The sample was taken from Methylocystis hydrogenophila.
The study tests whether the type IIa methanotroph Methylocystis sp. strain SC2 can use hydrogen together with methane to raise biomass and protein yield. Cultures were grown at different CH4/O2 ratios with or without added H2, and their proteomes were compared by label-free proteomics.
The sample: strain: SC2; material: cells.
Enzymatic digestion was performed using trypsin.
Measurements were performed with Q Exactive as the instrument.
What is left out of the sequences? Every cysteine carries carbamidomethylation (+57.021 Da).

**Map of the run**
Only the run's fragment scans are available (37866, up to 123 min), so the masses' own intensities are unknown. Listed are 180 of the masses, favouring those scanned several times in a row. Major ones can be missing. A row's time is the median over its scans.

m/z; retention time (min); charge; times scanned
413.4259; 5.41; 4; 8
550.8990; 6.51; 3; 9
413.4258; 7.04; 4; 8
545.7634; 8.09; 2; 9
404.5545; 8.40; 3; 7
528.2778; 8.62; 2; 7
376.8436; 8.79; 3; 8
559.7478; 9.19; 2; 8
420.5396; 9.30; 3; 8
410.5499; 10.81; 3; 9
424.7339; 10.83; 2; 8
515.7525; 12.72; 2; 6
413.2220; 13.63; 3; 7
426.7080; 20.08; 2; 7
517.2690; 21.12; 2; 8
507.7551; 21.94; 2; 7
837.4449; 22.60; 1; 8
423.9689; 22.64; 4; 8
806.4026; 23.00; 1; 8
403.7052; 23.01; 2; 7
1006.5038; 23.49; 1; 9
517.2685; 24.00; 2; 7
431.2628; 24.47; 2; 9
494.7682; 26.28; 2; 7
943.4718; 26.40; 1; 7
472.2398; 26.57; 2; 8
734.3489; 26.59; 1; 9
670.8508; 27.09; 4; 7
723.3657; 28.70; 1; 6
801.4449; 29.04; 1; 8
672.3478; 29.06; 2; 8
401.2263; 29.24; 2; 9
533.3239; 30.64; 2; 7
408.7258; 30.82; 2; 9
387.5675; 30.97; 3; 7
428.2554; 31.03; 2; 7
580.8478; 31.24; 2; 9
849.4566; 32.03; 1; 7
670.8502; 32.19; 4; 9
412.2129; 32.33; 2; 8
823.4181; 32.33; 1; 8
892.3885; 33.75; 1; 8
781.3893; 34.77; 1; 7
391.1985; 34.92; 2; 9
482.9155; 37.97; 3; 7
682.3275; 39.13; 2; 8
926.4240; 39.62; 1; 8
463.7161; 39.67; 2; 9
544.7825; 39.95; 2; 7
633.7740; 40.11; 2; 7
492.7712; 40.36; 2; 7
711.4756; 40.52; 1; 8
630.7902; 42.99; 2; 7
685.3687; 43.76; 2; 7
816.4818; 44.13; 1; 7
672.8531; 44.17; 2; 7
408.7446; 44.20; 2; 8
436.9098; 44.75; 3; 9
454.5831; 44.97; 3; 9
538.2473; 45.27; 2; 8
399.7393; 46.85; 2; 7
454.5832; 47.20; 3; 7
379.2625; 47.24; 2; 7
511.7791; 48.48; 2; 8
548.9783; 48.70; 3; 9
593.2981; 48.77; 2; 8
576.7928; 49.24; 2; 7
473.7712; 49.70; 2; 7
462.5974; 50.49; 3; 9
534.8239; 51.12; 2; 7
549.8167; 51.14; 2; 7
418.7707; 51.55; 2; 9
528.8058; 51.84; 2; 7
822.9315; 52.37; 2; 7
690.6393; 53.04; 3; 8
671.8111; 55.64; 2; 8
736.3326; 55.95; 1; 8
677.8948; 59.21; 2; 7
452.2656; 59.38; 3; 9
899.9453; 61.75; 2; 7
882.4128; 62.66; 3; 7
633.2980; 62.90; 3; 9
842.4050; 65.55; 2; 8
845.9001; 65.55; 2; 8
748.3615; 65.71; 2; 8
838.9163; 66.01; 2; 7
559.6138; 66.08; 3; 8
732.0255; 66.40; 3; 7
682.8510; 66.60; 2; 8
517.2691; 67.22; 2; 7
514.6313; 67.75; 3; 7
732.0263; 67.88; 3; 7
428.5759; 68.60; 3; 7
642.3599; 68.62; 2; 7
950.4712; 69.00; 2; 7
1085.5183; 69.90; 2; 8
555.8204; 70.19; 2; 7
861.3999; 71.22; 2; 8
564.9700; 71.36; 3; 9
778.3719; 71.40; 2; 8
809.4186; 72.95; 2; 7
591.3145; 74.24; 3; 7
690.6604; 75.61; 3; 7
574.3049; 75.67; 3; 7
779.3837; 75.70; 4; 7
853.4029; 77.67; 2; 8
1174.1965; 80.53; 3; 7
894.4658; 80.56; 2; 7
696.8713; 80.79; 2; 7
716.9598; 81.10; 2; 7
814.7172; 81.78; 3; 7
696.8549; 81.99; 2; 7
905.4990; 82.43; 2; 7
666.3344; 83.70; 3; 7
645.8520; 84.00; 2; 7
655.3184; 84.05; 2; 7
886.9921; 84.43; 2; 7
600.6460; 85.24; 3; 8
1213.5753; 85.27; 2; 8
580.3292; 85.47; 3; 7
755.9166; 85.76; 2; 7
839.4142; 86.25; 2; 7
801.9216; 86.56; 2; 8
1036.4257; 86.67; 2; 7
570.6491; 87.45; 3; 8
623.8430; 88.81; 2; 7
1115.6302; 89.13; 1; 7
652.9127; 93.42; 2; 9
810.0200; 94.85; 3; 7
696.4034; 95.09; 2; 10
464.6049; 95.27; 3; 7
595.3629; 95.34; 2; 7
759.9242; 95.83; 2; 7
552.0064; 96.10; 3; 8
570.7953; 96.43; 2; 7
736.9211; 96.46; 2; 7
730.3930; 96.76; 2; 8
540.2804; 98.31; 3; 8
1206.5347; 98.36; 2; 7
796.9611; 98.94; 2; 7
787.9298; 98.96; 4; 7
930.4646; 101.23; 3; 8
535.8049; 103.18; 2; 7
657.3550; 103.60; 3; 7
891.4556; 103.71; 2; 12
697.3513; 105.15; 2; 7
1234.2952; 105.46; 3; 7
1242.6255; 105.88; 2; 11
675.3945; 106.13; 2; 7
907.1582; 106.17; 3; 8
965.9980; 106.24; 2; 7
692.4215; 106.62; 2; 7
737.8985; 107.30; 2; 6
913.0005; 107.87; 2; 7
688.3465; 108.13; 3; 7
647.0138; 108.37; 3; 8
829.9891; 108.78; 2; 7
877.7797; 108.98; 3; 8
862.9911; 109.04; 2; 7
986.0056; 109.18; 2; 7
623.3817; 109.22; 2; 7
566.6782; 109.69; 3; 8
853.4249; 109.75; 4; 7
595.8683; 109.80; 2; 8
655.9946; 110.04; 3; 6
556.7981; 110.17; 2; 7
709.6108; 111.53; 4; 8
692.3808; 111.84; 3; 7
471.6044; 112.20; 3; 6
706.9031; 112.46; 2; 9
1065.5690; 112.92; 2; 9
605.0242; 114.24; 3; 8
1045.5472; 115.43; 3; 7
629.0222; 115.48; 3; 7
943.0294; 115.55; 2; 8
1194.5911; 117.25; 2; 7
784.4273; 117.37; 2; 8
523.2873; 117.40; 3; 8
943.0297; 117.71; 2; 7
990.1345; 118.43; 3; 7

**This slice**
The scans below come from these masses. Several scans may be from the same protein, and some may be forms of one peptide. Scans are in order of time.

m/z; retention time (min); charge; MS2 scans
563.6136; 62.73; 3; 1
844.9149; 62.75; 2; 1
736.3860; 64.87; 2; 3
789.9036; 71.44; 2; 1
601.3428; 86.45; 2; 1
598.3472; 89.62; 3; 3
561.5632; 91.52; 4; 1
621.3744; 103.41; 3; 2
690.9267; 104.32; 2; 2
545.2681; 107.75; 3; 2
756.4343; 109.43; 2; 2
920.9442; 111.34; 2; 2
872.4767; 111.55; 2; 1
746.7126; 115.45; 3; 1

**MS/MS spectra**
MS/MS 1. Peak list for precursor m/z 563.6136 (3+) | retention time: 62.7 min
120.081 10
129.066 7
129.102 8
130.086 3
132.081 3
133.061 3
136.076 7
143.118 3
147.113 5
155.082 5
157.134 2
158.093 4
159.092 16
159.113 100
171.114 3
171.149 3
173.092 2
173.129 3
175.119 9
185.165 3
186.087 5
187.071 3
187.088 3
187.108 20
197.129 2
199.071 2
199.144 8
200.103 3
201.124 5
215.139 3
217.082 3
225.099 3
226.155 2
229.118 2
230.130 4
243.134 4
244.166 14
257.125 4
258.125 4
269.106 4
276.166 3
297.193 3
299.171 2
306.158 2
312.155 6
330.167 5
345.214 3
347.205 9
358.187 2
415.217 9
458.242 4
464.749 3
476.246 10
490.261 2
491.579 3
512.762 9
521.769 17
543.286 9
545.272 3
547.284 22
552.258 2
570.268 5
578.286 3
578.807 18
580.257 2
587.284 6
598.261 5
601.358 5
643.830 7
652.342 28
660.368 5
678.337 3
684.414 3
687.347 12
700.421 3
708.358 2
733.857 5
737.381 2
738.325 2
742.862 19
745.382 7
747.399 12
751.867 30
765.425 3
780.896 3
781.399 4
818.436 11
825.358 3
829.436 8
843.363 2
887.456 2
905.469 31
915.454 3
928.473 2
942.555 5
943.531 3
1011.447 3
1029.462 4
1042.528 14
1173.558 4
Peak assignments: 175.12 (y1 +R), 276.17 (y2 +T), 347.21 (y3 +A), 490.26 (y4 +E[+14.0157]), 547.28 (y5 +G), 660.37 (y6 +I), 747.40 (y7 +S), 818.44 (y8 +A), 905.47 (y9 +S), 1042.53 (y10 +H), 521.77 (y10^2), 1173.56 (y11 +M), 587.28 (y11^2), 643.83 (y12^2 +L), 687.35 (y13^2 +S), 751.87 (y14^2 +E), 187.11 (b2 +SV), 1029.46 (b10), 158.09 (y1-NH3), 887.46 (y9-H2O), 512.76 (y10-H2O^2), 578.29 (y11-H2O^2), 678.34 (y13-H2O^2), 742.86 (y14-H2O^2), 1011.45 (b10-H2O), 159.11 (a2), 143.12 (IG-CO internal), 155.08 (AT-H2O internal), 171.11 (IG internal), 173.09 (AT internal), 173.13 (SL-CO internal), 199.07 (ES-H2O internal), 201.12 (SL internal), 217.08 (ES internal), 225.10 (HS internal), 229.12 (VE internal), 269.11 (MH internal), 312.16 (ESL-H2O internal), 330.17 (ESL internal)
Candidates:
1) SVESLMHSASIGE[+14.0157]ATR: 0.85
From: histidine kinase (EHO51_11865, A0A3G8M860, Methylocystis rosea)

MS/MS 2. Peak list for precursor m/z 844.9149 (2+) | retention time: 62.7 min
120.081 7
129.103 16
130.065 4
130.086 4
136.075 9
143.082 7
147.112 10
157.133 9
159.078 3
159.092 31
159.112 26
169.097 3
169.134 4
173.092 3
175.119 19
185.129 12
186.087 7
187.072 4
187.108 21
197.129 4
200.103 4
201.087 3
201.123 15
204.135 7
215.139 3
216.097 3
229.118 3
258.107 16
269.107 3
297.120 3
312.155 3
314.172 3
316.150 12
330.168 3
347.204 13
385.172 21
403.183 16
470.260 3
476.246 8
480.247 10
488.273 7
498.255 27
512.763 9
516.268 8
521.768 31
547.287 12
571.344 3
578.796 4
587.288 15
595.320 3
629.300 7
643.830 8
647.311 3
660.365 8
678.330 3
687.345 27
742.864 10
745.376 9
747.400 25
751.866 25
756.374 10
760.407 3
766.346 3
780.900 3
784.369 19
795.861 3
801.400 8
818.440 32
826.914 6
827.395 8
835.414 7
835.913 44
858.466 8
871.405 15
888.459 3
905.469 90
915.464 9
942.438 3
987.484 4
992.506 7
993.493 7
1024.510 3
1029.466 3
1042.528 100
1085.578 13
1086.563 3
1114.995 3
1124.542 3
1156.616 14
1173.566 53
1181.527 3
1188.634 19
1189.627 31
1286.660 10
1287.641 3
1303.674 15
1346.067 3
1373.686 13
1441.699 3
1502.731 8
The same neutral mass as scan 1, in a different charge state and at about the same time. Recurring here: that scan's y9, y10, y10^2, y11, y11^2, y12^2, y13^2 and y14^2.
Peak assignments: 175.12 (y1 +R), 347.20 (y3 +AT), 547.29 (y5 +GE[+14.0157]), 660.37 (y6 +I), 747.40 (y7 +S), 818.44 (y8 +A), 905.47 (y9 +S), 1042.53 (y10 +H), 521.77 (y10^2), 1173.57 (y11 +M), 587.29 (y11^2), 1286.66 (y12 +L), 643.83 (y12^2), 1373.69 (y13 +S), 687.35 (y13^2), 1502.73 (y14 +E), 751.87 (y14^2), 801.40 (y15^2 +V), 187.11 (b2 +SV), 316.15 (b3 +E), 403.18 (b4 +S), 516.27 (b5 +L), 647.31 (b6 +M), 784.37 (b7 +H), 871.41 (b8 +S), 942.44 (b9 +A), 1029.47 (b10 +S), 1024.51 (y10-H2O), 512.76 (y10-H2O^2), 742.86 (y14-H2O^2), 169.10 (b2-H2O), 385.17 (b4-H2O), 498.26 (b5-H2O), 629.30 (b6-H2O), 1124.54 (b11-H2O), 159.11 (a2), 488.27 (a5), 756.37 (a7), 835.91 (prec-H2O^2), 159.08 (SA internal), 173.09 (AT internal), 201.09 (GE[+14.0157] internal), 201.12 (SL internal), 229.12 (VE internal), 269.11 (MH internal), 312.16 (ESL-H2O internal), 314.17 (IGE[+14.0157] internal), 330.17 (ESL internal)
Candidates:
1) SVESLMHSASIGE[+14.0157]ATR: 0.70
From: histidine kinase (EHO51_11865, A0A3G8M860, Methylocystis rosea), if the peptide is right

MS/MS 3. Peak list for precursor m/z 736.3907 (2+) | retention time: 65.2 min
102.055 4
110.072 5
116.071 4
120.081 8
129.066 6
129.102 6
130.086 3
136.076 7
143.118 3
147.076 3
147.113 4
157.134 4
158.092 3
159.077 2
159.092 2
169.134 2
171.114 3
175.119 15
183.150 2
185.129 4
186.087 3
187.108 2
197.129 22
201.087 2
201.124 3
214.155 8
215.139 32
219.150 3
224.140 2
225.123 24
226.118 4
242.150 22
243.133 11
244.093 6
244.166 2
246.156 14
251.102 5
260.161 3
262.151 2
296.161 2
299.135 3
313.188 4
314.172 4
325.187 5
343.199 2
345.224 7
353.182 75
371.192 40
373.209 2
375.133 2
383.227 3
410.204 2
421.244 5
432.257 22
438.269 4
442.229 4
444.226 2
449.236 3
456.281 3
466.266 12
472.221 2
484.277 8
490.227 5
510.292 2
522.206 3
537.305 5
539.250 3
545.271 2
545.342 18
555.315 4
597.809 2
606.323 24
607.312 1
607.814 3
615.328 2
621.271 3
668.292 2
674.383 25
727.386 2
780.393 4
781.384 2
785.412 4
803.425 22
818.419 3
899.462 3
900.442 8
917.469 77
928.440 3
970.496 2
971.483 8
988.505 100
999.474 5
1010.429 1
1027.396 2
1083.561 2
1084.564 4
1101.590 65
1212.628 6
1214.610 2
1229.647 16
Peak assignments: 175.12 (y1 +R), 246.16 (y2 +A), 345.22 (y3 +V), 432.26 (y4 +S), 545.34 (y5 +L), 674.38 (y6 +E), 803.43 (y7 +E), 917.47 (y8 +N), 988.51 (y9 +A), 1101.59 (y10 +L), 1229.65 (y11 +Q), 615.33 (y11^2), 243.13 (b2 +EL), 371.19 (b3 +Q), 484.28 (b4 +L), 555.32 (b5 +A), 158.09 (y1-NH3), 785.41 (y7-H2O), 899.46 (y8-H2O), 900.44 (y8-NH3), 970.50 (y9-H2O), 971.48 (y9-NH3), 1084.56 (y10-NH3), 1212.63 (y11-NH3), 606.32 (y11-H2O^2), 225.12 (b2-H2O), 353.18 (b3-H2O), 466.27 (b4-H2O), 537.31 (b5-H2O), 780.39 (b7-H2O), 102.06 (a1), 215.14 (a2), 343.20 (a3), 456.28 (a4), 727.39 (prec-H2O^2), 143.12 (VA-CO internal), 157.13 (LA-CO internal), 171.11 (VA internal), 185.13 (LA internal), 186.09 (AN internal), 187.11 (SV internal), 201.12 (LS internal), 214.16 (LQ-CO internal), 242.15 (LQ internal), 244.09 (NE internal), 313.19 (QLA internal)
Candidates:
1) ELQLANEELSVAR: 0.99
From: histidine kinase (EHO51_11865, A0A3G8M860, Methylocystis rosea)

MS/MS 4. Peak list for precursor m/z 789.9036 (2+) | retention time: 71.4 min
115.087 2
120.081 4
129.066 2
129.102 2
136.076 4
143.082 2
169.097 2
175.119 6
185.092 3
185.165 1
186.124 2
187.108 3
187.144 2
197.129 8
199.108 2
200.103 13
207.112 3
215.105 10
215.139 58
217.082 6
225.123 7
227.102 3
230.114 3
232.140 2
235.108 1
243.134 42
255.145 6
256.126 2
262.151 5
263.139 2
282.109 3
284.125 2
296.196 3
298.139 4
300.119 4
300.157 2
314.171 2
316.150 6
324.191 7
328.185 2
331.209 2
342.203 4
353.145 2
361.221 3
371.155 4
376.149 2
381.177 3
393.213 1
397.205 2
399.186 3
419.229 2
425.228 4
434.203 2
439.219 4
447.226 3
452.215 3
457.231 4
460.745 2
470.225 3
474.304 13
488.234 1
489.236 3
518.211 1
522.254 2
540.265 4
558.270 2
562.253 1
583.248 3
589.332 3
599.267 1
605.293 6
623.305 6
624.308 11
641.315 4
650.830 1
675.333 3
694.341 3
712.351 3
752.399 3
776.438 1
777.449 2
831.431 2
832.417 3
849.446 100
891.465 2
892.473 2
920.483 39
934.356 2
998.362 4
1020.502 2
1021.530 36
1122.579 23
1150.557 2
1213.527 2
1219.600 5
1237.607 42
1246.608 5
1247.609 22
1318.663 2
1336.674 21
Peak assignments: 175.12 (y1 +R), 262.15 (y2 +S), 361.22 (y3 +V), 474.30 (y4 +L), 589.33 (y5 +D), 752.40 (y6 +Y), 849.45 (y7 +P), 425.23 (y7^2), 920.48 (y8 +A), 460.75 (y8^2), 1021.53 (y9 +T), 1122.58 (y10 +T), 1237.61 (y11 +D), 1336.67 (y12 +V), 243.13 (b2 +EI), 342.20 (b3 +V), 457.23 (b4 +D), 831.43 (y7-H2O), 832.42 (y7-NH3), 1219.60 (y11-H2O), 1318.66 (y12-H2O), 225.12 (b2-H2O), 324.19 (b3-H2O), 439.22 (b4-H2O), 540.27 (b5-H2O), 641.32 (b6-H2O), 712.35 (b7-H2O), 215.14 (a2), 169.10 (AP internal), 187.11 (VS internal), 217.08 (DT internal), 298.14 (VDT-H2O internal), 316.15 (VDT internal), 328.19 (IVD internal), 376.15 (PYD internal), 489.24 (PYDL internal), 675.33 (PYDLVS internal), 136.08 (imm(Y))
Candidates:
1) EIVDTTAPYDLVSR: 0.99
From: UDP-N-acetylglucosamine 1-carboxyvinyltransferase (murA, A0ABX6EJA8, Methylocystis rosea)
Likely interfering peptide: AAGMPEEDFAQVVGR, charge 2, m/z 788.87; its peaks: 143.08 (b2), 200.10 (b3), 232.14 (y2), 331.21 (y3), 776.44 (y7), 891.47 (y8), 1246.61 (y11)

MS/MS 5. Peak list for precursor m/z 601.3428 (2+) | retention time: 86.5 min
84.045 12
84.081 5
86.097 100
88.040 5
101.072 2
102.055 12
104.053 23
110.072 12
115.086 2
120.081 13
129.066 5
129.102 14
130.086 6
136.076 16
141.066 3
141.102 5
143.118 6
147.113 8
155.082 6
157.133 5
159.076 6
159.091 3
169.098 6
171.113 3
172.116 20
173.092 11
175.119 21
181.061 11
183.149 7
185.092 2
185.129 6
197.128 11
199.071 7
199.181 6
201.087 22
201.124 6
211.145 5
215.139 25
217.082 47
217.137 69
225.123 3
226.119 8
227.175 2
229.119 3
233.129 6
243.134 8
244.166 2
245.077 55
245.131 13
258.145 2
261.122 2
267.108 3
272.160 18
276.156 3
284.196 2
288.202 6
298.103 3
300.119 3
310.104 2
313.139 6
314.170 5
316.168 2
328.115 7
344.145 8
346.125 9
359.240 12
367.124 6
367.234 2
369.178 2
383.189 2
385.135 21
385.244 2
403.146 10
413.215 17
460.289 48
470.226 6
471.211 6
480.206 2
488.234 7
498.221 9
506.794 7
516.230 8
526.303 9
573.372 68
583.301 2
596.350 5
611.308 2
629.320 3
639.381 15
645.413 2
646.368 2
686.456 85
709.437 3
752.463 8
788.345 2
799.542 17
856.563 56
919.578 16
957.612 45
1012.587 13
Peak assignments: 175.12 (y1 +R), 288.20 (y2 +I), 359.24 (y3 +A), 460.29 (y4 +T), 573.37 (y5 +L), 686.46 (y6 +L), 799.54 (y7 +L), 856.56 (y8 +G), 957.61 (y9 +T), 245.08 (b2 +DE), 346.13 (b3 +T), 403.15 (b4 +G), 516.23 (b5 +L), 629.32 (b6 +L), 328.12 (b3-H2O), 385.14 (b4-H2O), 498.22 (b5-H2O), 611.31 (b6-H2O), 88.04 (a1), 217.08 (a2), 488.23 (a5), 141.07 (TG-H2O internal), 143.12 (GL-CO internal), 155.08 (TA-H2O internal), 157.13 (AI-CO internal), 159.08 (TG internal), 171.11 (GL internal), 173.09 (TA internal), 185.13 (AI internal), 197.13 (LT-H2O internal), 199.18 (LL-CO internal), 215.14 (LT internal), 227.18 (LL internal), 272.16 (TGL internal), 284.20 (GLL internal), 385.24 (TGLL internal), 84.05 (imm(E-H2O)), 86.10 (imm(L/I)), 102.06 (imm(E))
Candidates:
1) DETGLLLTAIR: 0.99
From: histidine kinase (EHO51_11865, A0A3G8M860, Methylocystis rosea)
Likely interfering peptide: MIAELDDPYILIHEK, charge 3, m/z 600.65; its peaks: 147.11 (y1), 245.13 (b2), 276.16 (y2), 316.17 (b3), 413.22 (y3), 526.30 (y4), 639.38 (y5), 752.46 (y6), 788.35 (b7), 1012.59 (y8)

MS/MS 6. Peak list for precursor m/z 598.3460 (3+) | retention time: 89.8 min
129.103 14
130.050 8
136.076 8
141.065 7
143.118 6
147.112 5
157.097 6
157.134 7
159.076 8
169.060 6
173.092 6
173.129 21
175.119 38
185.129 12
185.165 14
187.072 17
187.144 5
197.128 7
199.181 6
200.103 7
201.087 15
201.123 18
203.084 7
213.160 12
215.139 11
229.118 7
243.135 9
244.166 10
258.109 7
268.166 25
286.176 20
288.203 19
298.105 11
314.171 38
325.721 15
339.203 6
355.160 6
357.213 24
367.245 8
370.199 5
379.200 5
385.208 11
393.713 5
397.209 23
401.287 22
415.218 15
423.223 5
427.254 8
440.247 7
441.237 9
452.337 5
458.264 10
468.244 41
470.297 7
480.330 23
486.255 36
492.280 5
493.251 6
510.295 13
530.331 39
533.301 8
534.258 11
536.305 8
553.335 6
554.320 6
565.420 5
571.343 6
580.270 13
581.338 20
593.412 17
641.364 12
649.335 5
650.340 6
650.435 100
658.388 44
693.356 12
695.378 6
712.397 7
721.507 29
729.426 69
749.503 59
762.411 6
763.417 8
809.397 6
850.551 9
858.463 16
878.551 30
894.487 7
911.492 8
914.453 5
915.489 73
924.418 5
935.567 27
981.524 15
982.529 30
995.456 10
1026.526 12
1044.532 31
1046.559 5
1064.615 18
Peak assignments: no ion series assigned
Candidates: no reliable match

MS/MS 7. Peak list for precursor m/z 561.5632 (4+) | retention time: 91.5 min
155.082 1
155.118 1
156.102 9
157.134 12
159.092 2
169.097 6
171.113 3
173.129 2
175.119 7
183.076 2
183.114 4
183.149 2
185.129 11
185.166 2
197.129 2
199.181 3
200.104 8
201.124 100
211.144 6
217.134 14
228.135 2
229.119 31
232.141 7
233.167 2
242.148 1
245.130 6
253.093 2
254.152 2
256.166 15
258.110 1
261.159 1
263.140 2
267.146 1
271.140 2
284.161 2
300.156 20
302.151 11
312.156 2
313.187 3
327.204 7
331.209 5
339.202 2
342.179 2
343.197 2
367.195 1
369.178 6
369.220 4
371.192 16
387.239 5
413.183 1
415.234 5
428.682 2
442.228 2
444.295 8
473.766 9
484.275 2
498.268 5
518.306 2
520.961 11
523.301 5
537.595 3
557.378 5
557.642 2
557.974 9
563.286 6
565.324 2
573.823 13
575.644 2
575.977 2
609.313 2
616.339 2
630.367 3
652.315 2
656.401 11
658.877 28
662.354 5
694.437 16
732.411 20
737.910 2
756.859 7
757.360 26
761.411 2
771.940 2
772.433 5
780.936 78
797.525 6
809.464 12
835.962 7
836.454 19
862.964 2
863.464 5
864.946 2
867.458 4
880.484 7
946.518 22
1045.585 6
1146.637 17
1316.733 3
Peak assignments: 175.12 (y1 +R), 232.14 (y2 +G), 331.21 (y3 +V), 444.30 (y4 +I), 557.38 (y5 +L), 694.44 (y6 +H), 809.46 (y7 +D), 946.52 (y8 +H), 473.77 (y8^2), 1045.59 (y9 +V), 523.30 (y9^2), 1146.64 (y10 +T), 573.82 (y10^2), 630.37 (y11^2 +I), 1316.73 (y12 +G), 658.88 (y12^2), 732.41 (y13^2 +F), 780.94 (y14^2 +P), 520.96 (y14^3), 880.48 (y16^2 +AQ), 229.12 (b2 +DI), 300.16 (b3 +A), 371.19 (b4 +A), 484.28 (b5 +I), 771.94 (y14-H2O^2), 772.43 (y14-NH3^2), 835.96 (y15-H2O^2), 836.45 (y15-NH3^2), 201.12 (a2), 343.20 (a4), 157.13 (IA-CO internal), 171.11 (GI internal), 185.13 (IA internal), 200.10 (AQ internal), 217.13 (PF-CO internal), 245.13 (PF internal), 253.09 (HD internal), 256.17 (IAA internal), 302.15 (PFG internal), 313.19 (IAQ internal), 327.20 (AAIA internal), 415.23 (PFGI internal)
Candidates:
1) DIAAIAQPFGITVHDHLIVGR: 0.99
From: JAB domain-containing protein (EHO51_00785, A0A3G8M158, Methylocystis rosea)

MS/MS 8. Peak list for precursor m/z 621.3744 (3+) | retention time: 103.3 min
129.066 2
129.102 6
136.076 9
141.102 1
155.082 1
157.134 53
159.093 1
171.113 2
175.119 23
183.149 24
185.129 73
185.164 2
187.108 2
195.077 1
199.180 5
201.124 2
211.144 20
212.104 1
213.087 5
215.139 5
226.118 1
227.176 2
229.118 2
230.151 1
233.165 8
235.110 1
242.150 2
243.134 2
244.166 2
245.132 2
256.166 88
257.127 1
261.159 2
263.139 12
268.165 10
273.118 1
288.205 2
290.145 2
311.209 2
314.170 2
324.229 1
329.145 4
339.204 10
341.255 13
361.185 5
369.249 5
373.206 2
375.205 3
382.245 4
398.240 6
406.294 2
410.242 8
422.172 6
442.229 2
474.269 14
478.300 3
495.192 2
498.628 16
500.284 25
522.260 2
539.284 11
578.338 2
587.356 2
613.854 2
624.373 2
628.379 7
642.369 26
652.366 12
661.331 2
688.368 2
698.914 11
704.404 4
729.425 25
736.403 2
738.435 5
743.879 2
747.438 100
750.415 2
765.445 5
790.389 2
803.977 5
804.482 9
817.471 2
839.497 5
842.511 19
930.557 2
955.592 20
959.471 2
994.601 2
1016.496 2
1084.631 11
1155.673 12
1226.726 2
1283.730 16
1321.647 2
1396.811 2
Peak assignments: 175.12 (y1 +R), 290.15 (y2 +D), 500.28 (y4 +PI), 628.38 (y5 +K), 729.43 (y6 +T), 842.51 (y7 +L), 955.59 (y8 +L), 478.30 (y8^2), 1084.63 (y9 +E), 1155.67 (y10 +A), 578.34 (y10^2), 613.85 (y11^2 +A), 1283.73 (y12 +G), 642.37 (y12^2), 1396.81 (y13 +L), 698.91 (y13^2), 747.44 (y14^2 +P), 803.98 (y15^2 +I), 839.50 (y16^2 +A), 185.13 (b2 +AL), 256.17 (b3 +A), 369.25 (b4 +I), 273.12 (y2-NH3), 738.44 (y14-H2O^2), 157.13 (a2), 341.26 (a4), 129.07 (GA internal), 171.11 (LG internal), 183.15 (IP-CO internal), 199.18 (LL-CO internal), 201.12 (ID-CO internal), 211.14 (IP internal), 215.14 (LT internal), 227.18 (LL internal), 229.12 (ID internal), 230.15 (TK internal), 242.15 (LGA internal), 243.13 (EL internal), 268.17 (PLG internal), 314.17 (AEL internal), 324.23 (IPL internal), 329.15 (GAAE internal), 339.20 (PLGA internal), 410.24 (PLGAA internal), 539.28 (PLGAAE internal), 804.48 (y15^2 iso1)
Candidates:
1) ALAIPLGAAELLTKPIDR: 0.99
From: histidine kinase (EHO51_11865, A0A3G8M860, Methylocystis rosea)

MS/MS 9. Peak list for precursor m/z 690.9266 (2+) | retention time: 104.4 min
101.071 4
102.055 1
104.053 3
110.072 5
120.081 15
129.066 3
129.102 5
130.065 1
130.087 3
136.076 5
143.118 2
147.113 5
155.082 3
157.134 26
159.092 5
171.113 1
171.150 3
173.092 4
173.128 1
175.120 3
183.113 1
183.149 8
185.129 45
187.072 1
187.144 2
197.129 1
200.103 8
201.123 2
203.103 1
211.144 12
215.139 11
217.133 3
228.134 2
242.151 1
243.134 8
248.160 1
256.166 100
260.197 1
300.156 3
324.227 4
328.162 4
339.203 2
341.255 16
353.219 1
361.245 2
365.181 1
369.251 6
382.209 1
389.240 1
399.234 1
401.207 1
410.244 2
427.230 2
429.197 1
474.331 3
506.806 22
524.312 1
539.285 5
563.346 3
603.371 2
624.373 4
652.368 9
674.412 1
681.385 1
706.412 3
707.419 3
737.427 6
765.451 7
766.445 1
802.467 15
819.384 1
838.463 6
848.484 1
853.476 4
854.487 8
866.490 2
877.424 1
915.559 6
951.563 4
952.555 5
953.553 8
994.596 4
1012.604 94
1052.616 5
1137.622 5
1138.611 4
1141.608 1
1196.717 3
Relative to scan 8, this peptide measures about 481.26 Da lighter. Recurring here: that scan's b2, b3 and b4. Moved by the same mass: that scan's y5 to 147.11 (y1 here), y6 to 248.16 (y2 here), y7 to 361.25 (y3 here), y8 to 474.33 (y4 here), y9 to 603.37 (y5 here).
Peak assignments: 147.11 (y1 +K), 248.16 (y2 +T), 361.25 (y3 +L), 474.33 (y4 +L), 603.37 (y5 +E), 674.41 (y6 +A), 802.47 (y8 +GA), 915.56 (y9 +L), 1012.60 (y10 +P), 506.81 (y10^2), 563.35 (y11^2 +I), 1196.72 (y12 +A), 185.13 (b2 +AL), 256.17 (b3 +A), 369.25 (b4 +I), 129.10 (y1-H2O), 130.09 (y1-NH3), 994.60 (y10-H2O), 157.13 (a2), 341.26 (a4), 101.07 (GA-CO internal), 129.07 (GA internal), 143.12 (LG-CO internal), 171.11 (LG internal), 183.15 (IP-CO internal), 187.14 (LT-CO internal), 197.13 (LT-H2O internal), 200.10 (GAA internal), 211.14 (IP internal), 215.14 (LT internal), 242.15 (LGA internal), 243.13 (EL internal), 324.23 (IPL internal), 339.20 (PLGA internal), 539.29 (PLGAAE internal), 102.06 (imm(E))
Candidates:
1) ALAIPLGAAELLTK: 0.99
From: histidine kinase (EHO51_11865, A0A3G8M860, Methylocystis rosea)

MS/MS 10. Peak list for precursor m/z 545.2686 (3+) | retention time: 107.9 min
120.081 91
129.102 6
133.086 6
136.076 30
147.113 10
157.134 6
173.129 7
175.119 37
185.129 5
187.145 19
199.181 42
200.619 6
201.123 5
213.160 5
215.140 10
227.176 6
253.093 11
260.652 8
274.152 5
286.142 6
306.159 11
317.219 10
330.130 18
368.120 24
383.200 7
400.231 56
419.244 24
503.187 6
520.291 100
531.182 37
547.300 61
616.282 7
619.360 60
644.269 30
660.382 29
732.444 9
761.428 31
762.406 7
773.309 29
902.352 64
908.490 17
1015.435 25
Peak assignments: 175.12 (y1 +R), 306.16 (y2 +M), 419.24 (y3 +I), 520.29 (y4 +T), 260.65 (y4^2), 619.36 (y5 +V), 732.44 (y6 +L), 253.09 (b2 +DH), 368.12 (b3 +D), 531.18 (b4 +Y), 644.27 (b5 +L), 773.31 (b6 +E), 902.35 (b7 +E), 1015.44 (b8 +L), 503.19 (a4), 173.13 (VT-CO internal), 187.15 (TI-CO internal), 201.12 (VT internal), 213.16 (LV internal), 215.14 (TI internal), 136.08 (imm(Y))
Candidates:
1) DHDYLEELVTIMR: 0.99
From: histidine kinase (EHO51_11865, A0A3G8M860, Methylocystis rosea)

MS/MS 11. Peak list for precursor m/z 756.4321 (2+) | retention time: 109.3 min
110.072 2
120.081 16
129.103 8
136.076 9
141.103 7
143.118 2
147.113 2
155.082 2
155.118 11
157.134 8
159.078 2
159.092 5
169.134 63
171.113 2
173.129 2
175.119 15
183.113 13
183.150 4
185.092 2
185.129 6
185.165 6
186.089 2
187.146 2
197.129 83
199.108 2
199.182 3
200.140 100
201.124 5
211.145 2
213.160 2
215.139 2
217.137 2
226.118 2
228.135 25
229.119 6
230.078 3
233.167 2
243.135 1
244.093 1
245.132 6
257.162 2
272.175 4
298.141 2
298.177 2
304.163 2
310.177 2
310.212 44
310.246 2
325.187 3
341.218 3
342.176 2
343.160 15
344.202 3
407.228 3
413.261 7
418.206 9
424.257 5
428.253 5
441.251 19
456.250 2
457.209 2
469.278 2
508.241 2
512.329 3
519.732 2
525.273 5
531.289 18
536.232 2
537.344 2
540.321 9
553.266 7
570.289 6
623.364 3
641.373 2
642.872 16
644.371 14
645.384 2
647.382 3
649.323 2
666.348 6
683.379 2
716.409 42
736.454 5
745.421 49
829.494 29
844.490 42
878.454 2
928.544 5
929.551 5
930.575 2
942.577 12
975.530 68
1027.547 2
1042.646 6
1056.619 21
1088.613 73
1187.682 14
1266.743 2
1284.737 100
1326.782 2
Peak assignments: 175.12 (y1 +R), 304.16 (y2 +E), 418.21 (y3 +N), 531.29 (y4 +L), 644.37 (y5 +I), 745.42 (y6 +T), 844.49 (y7 +V), 975.53 (y8 +M), 1088.61 (y9 +I), 1187.68 (y10 +V), 1284.74 (y11 +P), 642.87 (y11^2), 228.14 (b2 +NI), 325.19 (b3 +P), 424.26 (b4 +V), 537.34 (b5 +I), 407.23 (b4-NH3), 200.14 (a2), 169.13 (PV-CO internal), 173.13 (VT-CO internal), 183.11 (VT-H2O internal), 183.15 (IP-CO internal), 185.17 (VI-CO internal), 187.15 (TI-CO internal), 197.13 (PV internal), 201.12 (VT internal), 211.15 (IP internal), 213.16 (VI internal), 215.14 (TI internal), 217.14 (IM-CO internal), 244.09 (NE internal), 245.13 (IM internal), 310.21 (IPV internal), 341.22 (ILN internal), 344.20 (VIM internal), 441.25 (PVIM internal), 540.32 (PVIMV internal), 641.37 (PVIMVT internal)
Candidates:
1) NIPVIMVTILNER: 0.99
From: histidine kinase (EHO51_11865, A0A3G8M860, Methylocystis rosea)

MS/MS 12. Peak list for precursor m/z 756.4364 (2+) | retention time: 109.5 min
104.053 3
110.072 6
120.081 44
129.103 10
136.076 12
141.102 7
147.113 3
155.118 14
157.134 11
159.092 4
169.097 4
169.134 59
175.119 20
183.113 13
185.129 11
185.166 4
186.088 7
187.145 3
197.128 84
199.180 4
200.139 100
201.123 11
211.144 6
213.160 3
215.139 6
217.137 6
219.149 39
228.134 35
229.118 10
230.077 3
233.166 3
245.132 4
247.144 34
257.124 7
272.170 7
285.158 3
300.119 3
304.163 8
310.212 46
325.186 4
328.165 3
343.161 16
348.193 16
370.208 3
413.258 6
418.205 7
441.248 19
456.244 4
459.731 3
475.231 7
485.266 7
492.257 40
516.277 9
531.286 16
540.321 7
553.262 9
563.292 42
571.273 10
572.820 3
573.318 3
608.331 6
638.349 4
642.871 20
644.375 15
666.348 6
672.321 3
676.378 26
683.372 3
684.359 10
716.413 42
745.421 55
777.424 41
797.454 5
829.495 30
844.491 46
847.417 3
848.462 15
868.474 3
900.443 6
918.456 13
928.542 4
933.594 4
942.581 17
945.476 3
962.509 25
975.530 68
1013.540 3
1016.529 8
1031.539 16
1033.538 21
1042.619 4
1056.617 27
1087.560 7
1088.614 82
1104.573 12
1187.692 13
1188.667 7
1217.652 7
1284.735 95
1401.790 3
Same precursor as scan 11 and at about the same time. Recurring here: that scan's y5, y6, y7, y8, y9, y10, y11 and y11^2.
Peak assignments: 175.12 (y1 +R), 304.16 (y2 +E), 418.21 (y3 +N), 531.29 (y4 +L), 644.38 (y5 +I), 745.42 (y6 +T), 844.49 (y7 +V), 975.53 (y8 +M), 1088.61 (y9 +I), 1187.69 (y10 +V), 1284.74 (y11 +P), 642.87 (y11^2), 228.13 (b2 +NI), 325.19 (b3 +P), 200.14 (a2), 310.21 (IPV internal), 540.32 (PVIMV internal), 104.05 (imm(M))
Candidates:
1) NIPVIMVTILNER: 0.99
From: histidine kinase (EHO51_11865, A0A3G8M860, Methylocystis rosea)

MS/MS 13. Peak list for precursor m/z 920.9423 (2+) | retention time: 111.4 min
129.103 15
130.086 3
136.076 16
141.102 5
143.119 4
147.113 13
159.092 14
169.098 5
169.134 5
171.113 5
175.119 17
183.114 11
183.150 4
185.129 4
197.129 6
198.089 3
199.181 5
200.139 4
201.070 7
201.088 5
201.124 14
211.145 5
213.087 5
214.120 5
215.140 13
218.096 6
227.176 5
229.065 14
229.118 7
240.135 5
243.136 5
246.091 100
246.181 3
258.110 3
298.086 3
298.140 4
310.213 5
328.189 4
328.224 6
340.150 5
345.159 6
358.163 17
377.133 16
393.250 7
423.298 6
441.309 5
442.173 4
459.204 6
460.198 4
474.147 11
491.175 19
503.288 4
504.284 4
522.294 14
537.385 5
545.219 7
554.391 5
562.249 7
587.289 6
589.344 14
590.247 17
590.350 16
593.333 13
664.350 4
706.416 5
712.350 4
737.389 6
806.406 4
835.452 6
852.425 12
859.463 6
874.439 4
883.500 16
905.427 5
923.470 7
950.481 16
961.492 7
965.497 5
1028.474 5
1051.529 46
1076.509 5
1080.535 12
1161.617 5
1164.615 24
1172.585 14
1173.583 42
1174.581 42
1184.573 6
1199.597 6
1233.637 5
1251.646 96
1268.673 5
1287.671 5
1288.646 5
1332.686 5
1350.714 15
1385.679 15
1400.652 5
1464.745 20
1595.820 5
Peak assignments: 147.11 (y1 +K), 246.18 (y2 +V), 393.25 (y3 +F), 950.48 (y8), 1051.53 (y9 +T), 1164.62 (y10 +L), 1251.65 (y11 +S), 1350.71 (y12 +V), 1464.75 (y13 +N), 246.09 (b2 +MN), 377.13 (b3 +M), 491.18 (b4 +N), 590.25 (b5 +V), 129.10 (y1-H2O), 130.09 (y1-NH3), 1233.64 (y11-H2O), 229.07 (b2-NH3), 474.15 (b4-NH3), 218.10 (a2), 562.25 (a5), 183.11 (SL-H2O internal), 185.13 (LA internal), 197.13 (LT-H2O internal), 201.12 (SL internal), 214.12 (NV internal), 215.14 (LT internal), 243.14 (EL internal), 345.16 (MNV internal), 459.20 (NMNV internal)
Candidates:
1) MNMNVSLTEELADFVK: 0.99
From: CopG family transcriptional regulator (LMG27198_40070, A0A9W6LTR9, Methylocystis echinoides)

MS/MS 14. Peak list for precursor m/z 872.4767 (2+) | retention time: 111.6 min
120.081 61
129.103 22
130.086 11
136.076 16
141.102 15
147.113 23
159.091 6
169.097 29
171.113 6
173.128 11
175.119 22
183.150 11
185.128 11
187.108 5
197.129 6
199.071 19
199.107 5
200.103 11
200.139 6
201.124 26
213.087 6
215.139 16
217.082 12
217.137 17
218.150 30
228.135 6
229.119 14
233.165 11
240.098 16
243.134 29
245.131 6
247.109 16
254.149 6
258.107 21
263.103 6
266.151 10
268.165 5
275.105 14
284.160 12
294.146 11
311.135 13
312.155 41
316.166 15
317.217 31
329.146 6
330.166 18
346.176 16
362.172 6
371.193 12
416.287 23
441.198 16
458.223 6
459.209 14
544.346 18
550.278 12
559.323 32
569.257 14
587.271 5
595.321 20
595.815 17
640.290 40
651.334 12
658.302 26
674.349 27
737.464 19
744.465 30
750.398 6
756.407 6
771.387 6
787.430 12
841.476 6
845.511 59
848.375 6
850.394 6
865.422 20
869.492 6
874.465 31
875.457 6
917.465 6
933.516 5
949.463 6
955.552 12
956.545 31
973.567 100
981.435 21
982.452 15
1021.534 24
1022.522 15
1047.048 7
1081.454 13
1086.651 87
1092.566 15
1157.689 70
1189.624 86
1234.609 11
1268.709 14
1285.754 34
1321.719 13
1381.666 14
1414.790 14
Peak assignments: 147.11 (y1 +K), 218.15 (y2 +A), 317.22 (y3 +V), 416.29 (y4 +V), 544.35 (y5 +Q), 744.47 (y7 +SL), 845.51 (y8 +T), 973.57 (y9 +Q), 1086.65 (y10 +I), 1157.69 (y11 +A), 1285.75 (y12 +Q), 1414.79 (y13 +E), 217.08 (b2 +ES), 330.17 (b3 +L), 459.21 (b4 +E), 587.27 (b5 +Q), 658.30 (b6 +A), 771.39 (b7 +I), 129.10 (y1-H2O), 130.09 (y1-NH3), 200.14 (y2-H2O), 201.12 (y2-NH3), 955.55 (y9-H2O), 956.55 (y9-NH3), 199.07 (b2-H2O), 312.16 (b3-H2O), 441.20 (b4-H2O), 569.26 (b5-H2O), 640.29 (b6-H2O), 171.11 (VA internal), 185.13 (AI internal), 200.10 (QA internal), 215.14 (LE-CO internal), 228.14 (QV internal), 240.10 (EQ-H2O internal), 243.13 (LE internal), 258.11 (EQ internal), 311.14 (EQA-H2O internal), 329.15 (EQA internal), 371.19 (LEQ internal), 458.22 (SLEQ internal)
Candidates:
1) ESLEQAIQTSLQVVAK: 0.99
From: histidine kinase (EHO51_11865, A0A3G8M860, Methylocystis rosea)

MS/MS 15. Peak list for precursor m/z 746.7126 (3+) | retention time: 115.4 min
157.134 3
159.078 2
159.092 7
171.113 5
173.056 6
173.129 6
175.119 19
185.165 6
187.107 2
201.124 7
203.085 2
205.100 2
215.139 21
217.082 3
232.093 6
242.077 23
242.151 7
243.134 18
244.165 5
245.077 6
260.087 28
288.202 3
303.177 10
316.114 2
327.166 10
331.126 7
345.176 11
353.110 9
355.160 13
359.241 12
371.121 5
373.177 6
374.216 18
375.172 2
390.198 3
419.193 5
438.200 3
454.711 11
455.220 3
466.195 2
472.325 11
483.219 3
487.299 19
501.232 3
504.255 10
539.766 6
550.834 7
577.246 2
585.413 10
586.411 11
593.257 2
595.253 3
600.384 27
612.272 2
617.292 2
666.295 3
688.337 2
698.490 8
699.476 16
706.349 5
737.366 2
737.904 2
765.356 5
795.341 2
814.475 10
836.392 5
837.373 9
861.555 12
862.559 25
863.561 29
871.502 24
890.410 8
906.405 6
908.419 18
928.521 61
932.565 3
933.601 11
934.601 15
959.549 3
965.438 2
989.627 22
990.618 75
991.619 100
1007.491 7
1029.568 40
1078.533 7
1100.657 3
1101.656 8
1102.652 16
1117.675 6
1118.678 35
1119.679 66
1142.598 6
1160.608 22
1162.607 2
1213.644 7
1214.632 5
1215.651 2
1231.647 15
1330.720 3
Peak assignments: 175.12 (y1 +R), 303.18 (y3 +GA), 374.22 (y4 +A), 487.30 (y5 +L), 600.38 (y6 +L), 814.48 (y8 +DV), 871.50 (y9 +G), 928.52 (y10 +G), 1029.57 (y11 +T), 1160.61 (y12 +M), 1231.65 (y13 +A), 1330.72 (y14 +V), 243.13 (b2 +IE), 706.35 (b7), 837.37 (b8 +M), 908.42 (b9 +A), 1007.49 (b10 +V), 1078.53 (b11 +A), 1142.60 (y12-H2O), 1213.64 (y13-H2O), 1214.63 (y13-NH3), 617.29 (b6-H2O), 688.34 (b7-H2O), 890.41 (b9-H2O), 215.14 (a2), 242.15 (AVA internal), 331.13 (TGGD internal)
Candidates:
1) IEAGTYAMAVAMTGGDVLLAGAR: 0.99
From: UDP-N-acetylglucosamine 1-carboxyvinyltransferase (murA, A0ABX6EJA8, Methylocystis rosea)

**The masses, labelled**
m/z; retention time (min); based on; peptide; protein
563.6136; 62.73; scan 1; SVESLMHSASIGE[+14.0157]ATR; histidine kinase (A0A3G8M860)
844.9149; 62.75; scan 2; SVESLMHSASIGE[+14.0157]ATR (uncertain); histidine kinase (A0A3G8M860), if the peptide is right
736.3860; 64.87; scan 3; ELQLANEELSVAR; histidine kinase (A0A3G8M860)
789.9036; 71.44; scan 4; EIVDTTAPYDLVSR; murA
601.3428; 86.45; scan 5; DETGLLLTAIR; histidine kinase (A0A3G8M860)
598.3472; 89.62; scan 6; unknown; -
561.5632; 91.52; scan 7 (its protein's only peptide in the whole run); DIAAIAQPFGITVHDHLIVGR; JAB domain-containing protein (A0A3G8M158) (rests on one peptide)
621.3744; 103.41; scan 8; ALAIPLGAAELLTKPIDR; histidine kinase (A0A3G8M860)
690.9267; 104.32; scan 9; ALAIPLGAAELLTK; histidine kinase (A0A3G8M860)
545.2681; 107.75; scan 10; DHDYLEELVTIMR; histidine kinase (A0A3G8M860)
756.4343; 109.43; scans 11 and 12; NIPVIMVTILNER; histidine kinase (A0A3G8M860)
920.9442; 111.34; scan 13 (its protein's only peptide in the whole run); MNMNVSLTEELADFVK; CopG family transcriptional regulator (A0A9W6LTR9) (rests on one peptide)
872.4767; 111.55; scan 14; ESLEQAIQTSLQVVAK; histidine kinase (A0A3G8M860)
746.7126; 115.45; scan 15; IEAGTYAMAVAMTGGDVLLAGAR; murA

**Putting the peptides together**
- Scans 1, 3, 5, 8, 9, 10, 11, 12 and 14: 8 peptides of histidine kinase (EHO51_11865, A0A3G8M860, Methylocystis rosea). These scans cover residues 42-57, 73-88, 375-385, 408-420, 746-776 and 897-909 of its 923 residues. Scan 2 may belong here too.
- Scans 4 and 15: 2 peptides of UDP-N-acetylglucosamine 1-carboxyvinyltransferase (murA, A0ABX6EJA8, Methylocystis rosea). These scans cover residues 87-100 and 244-266 of its 431 residues.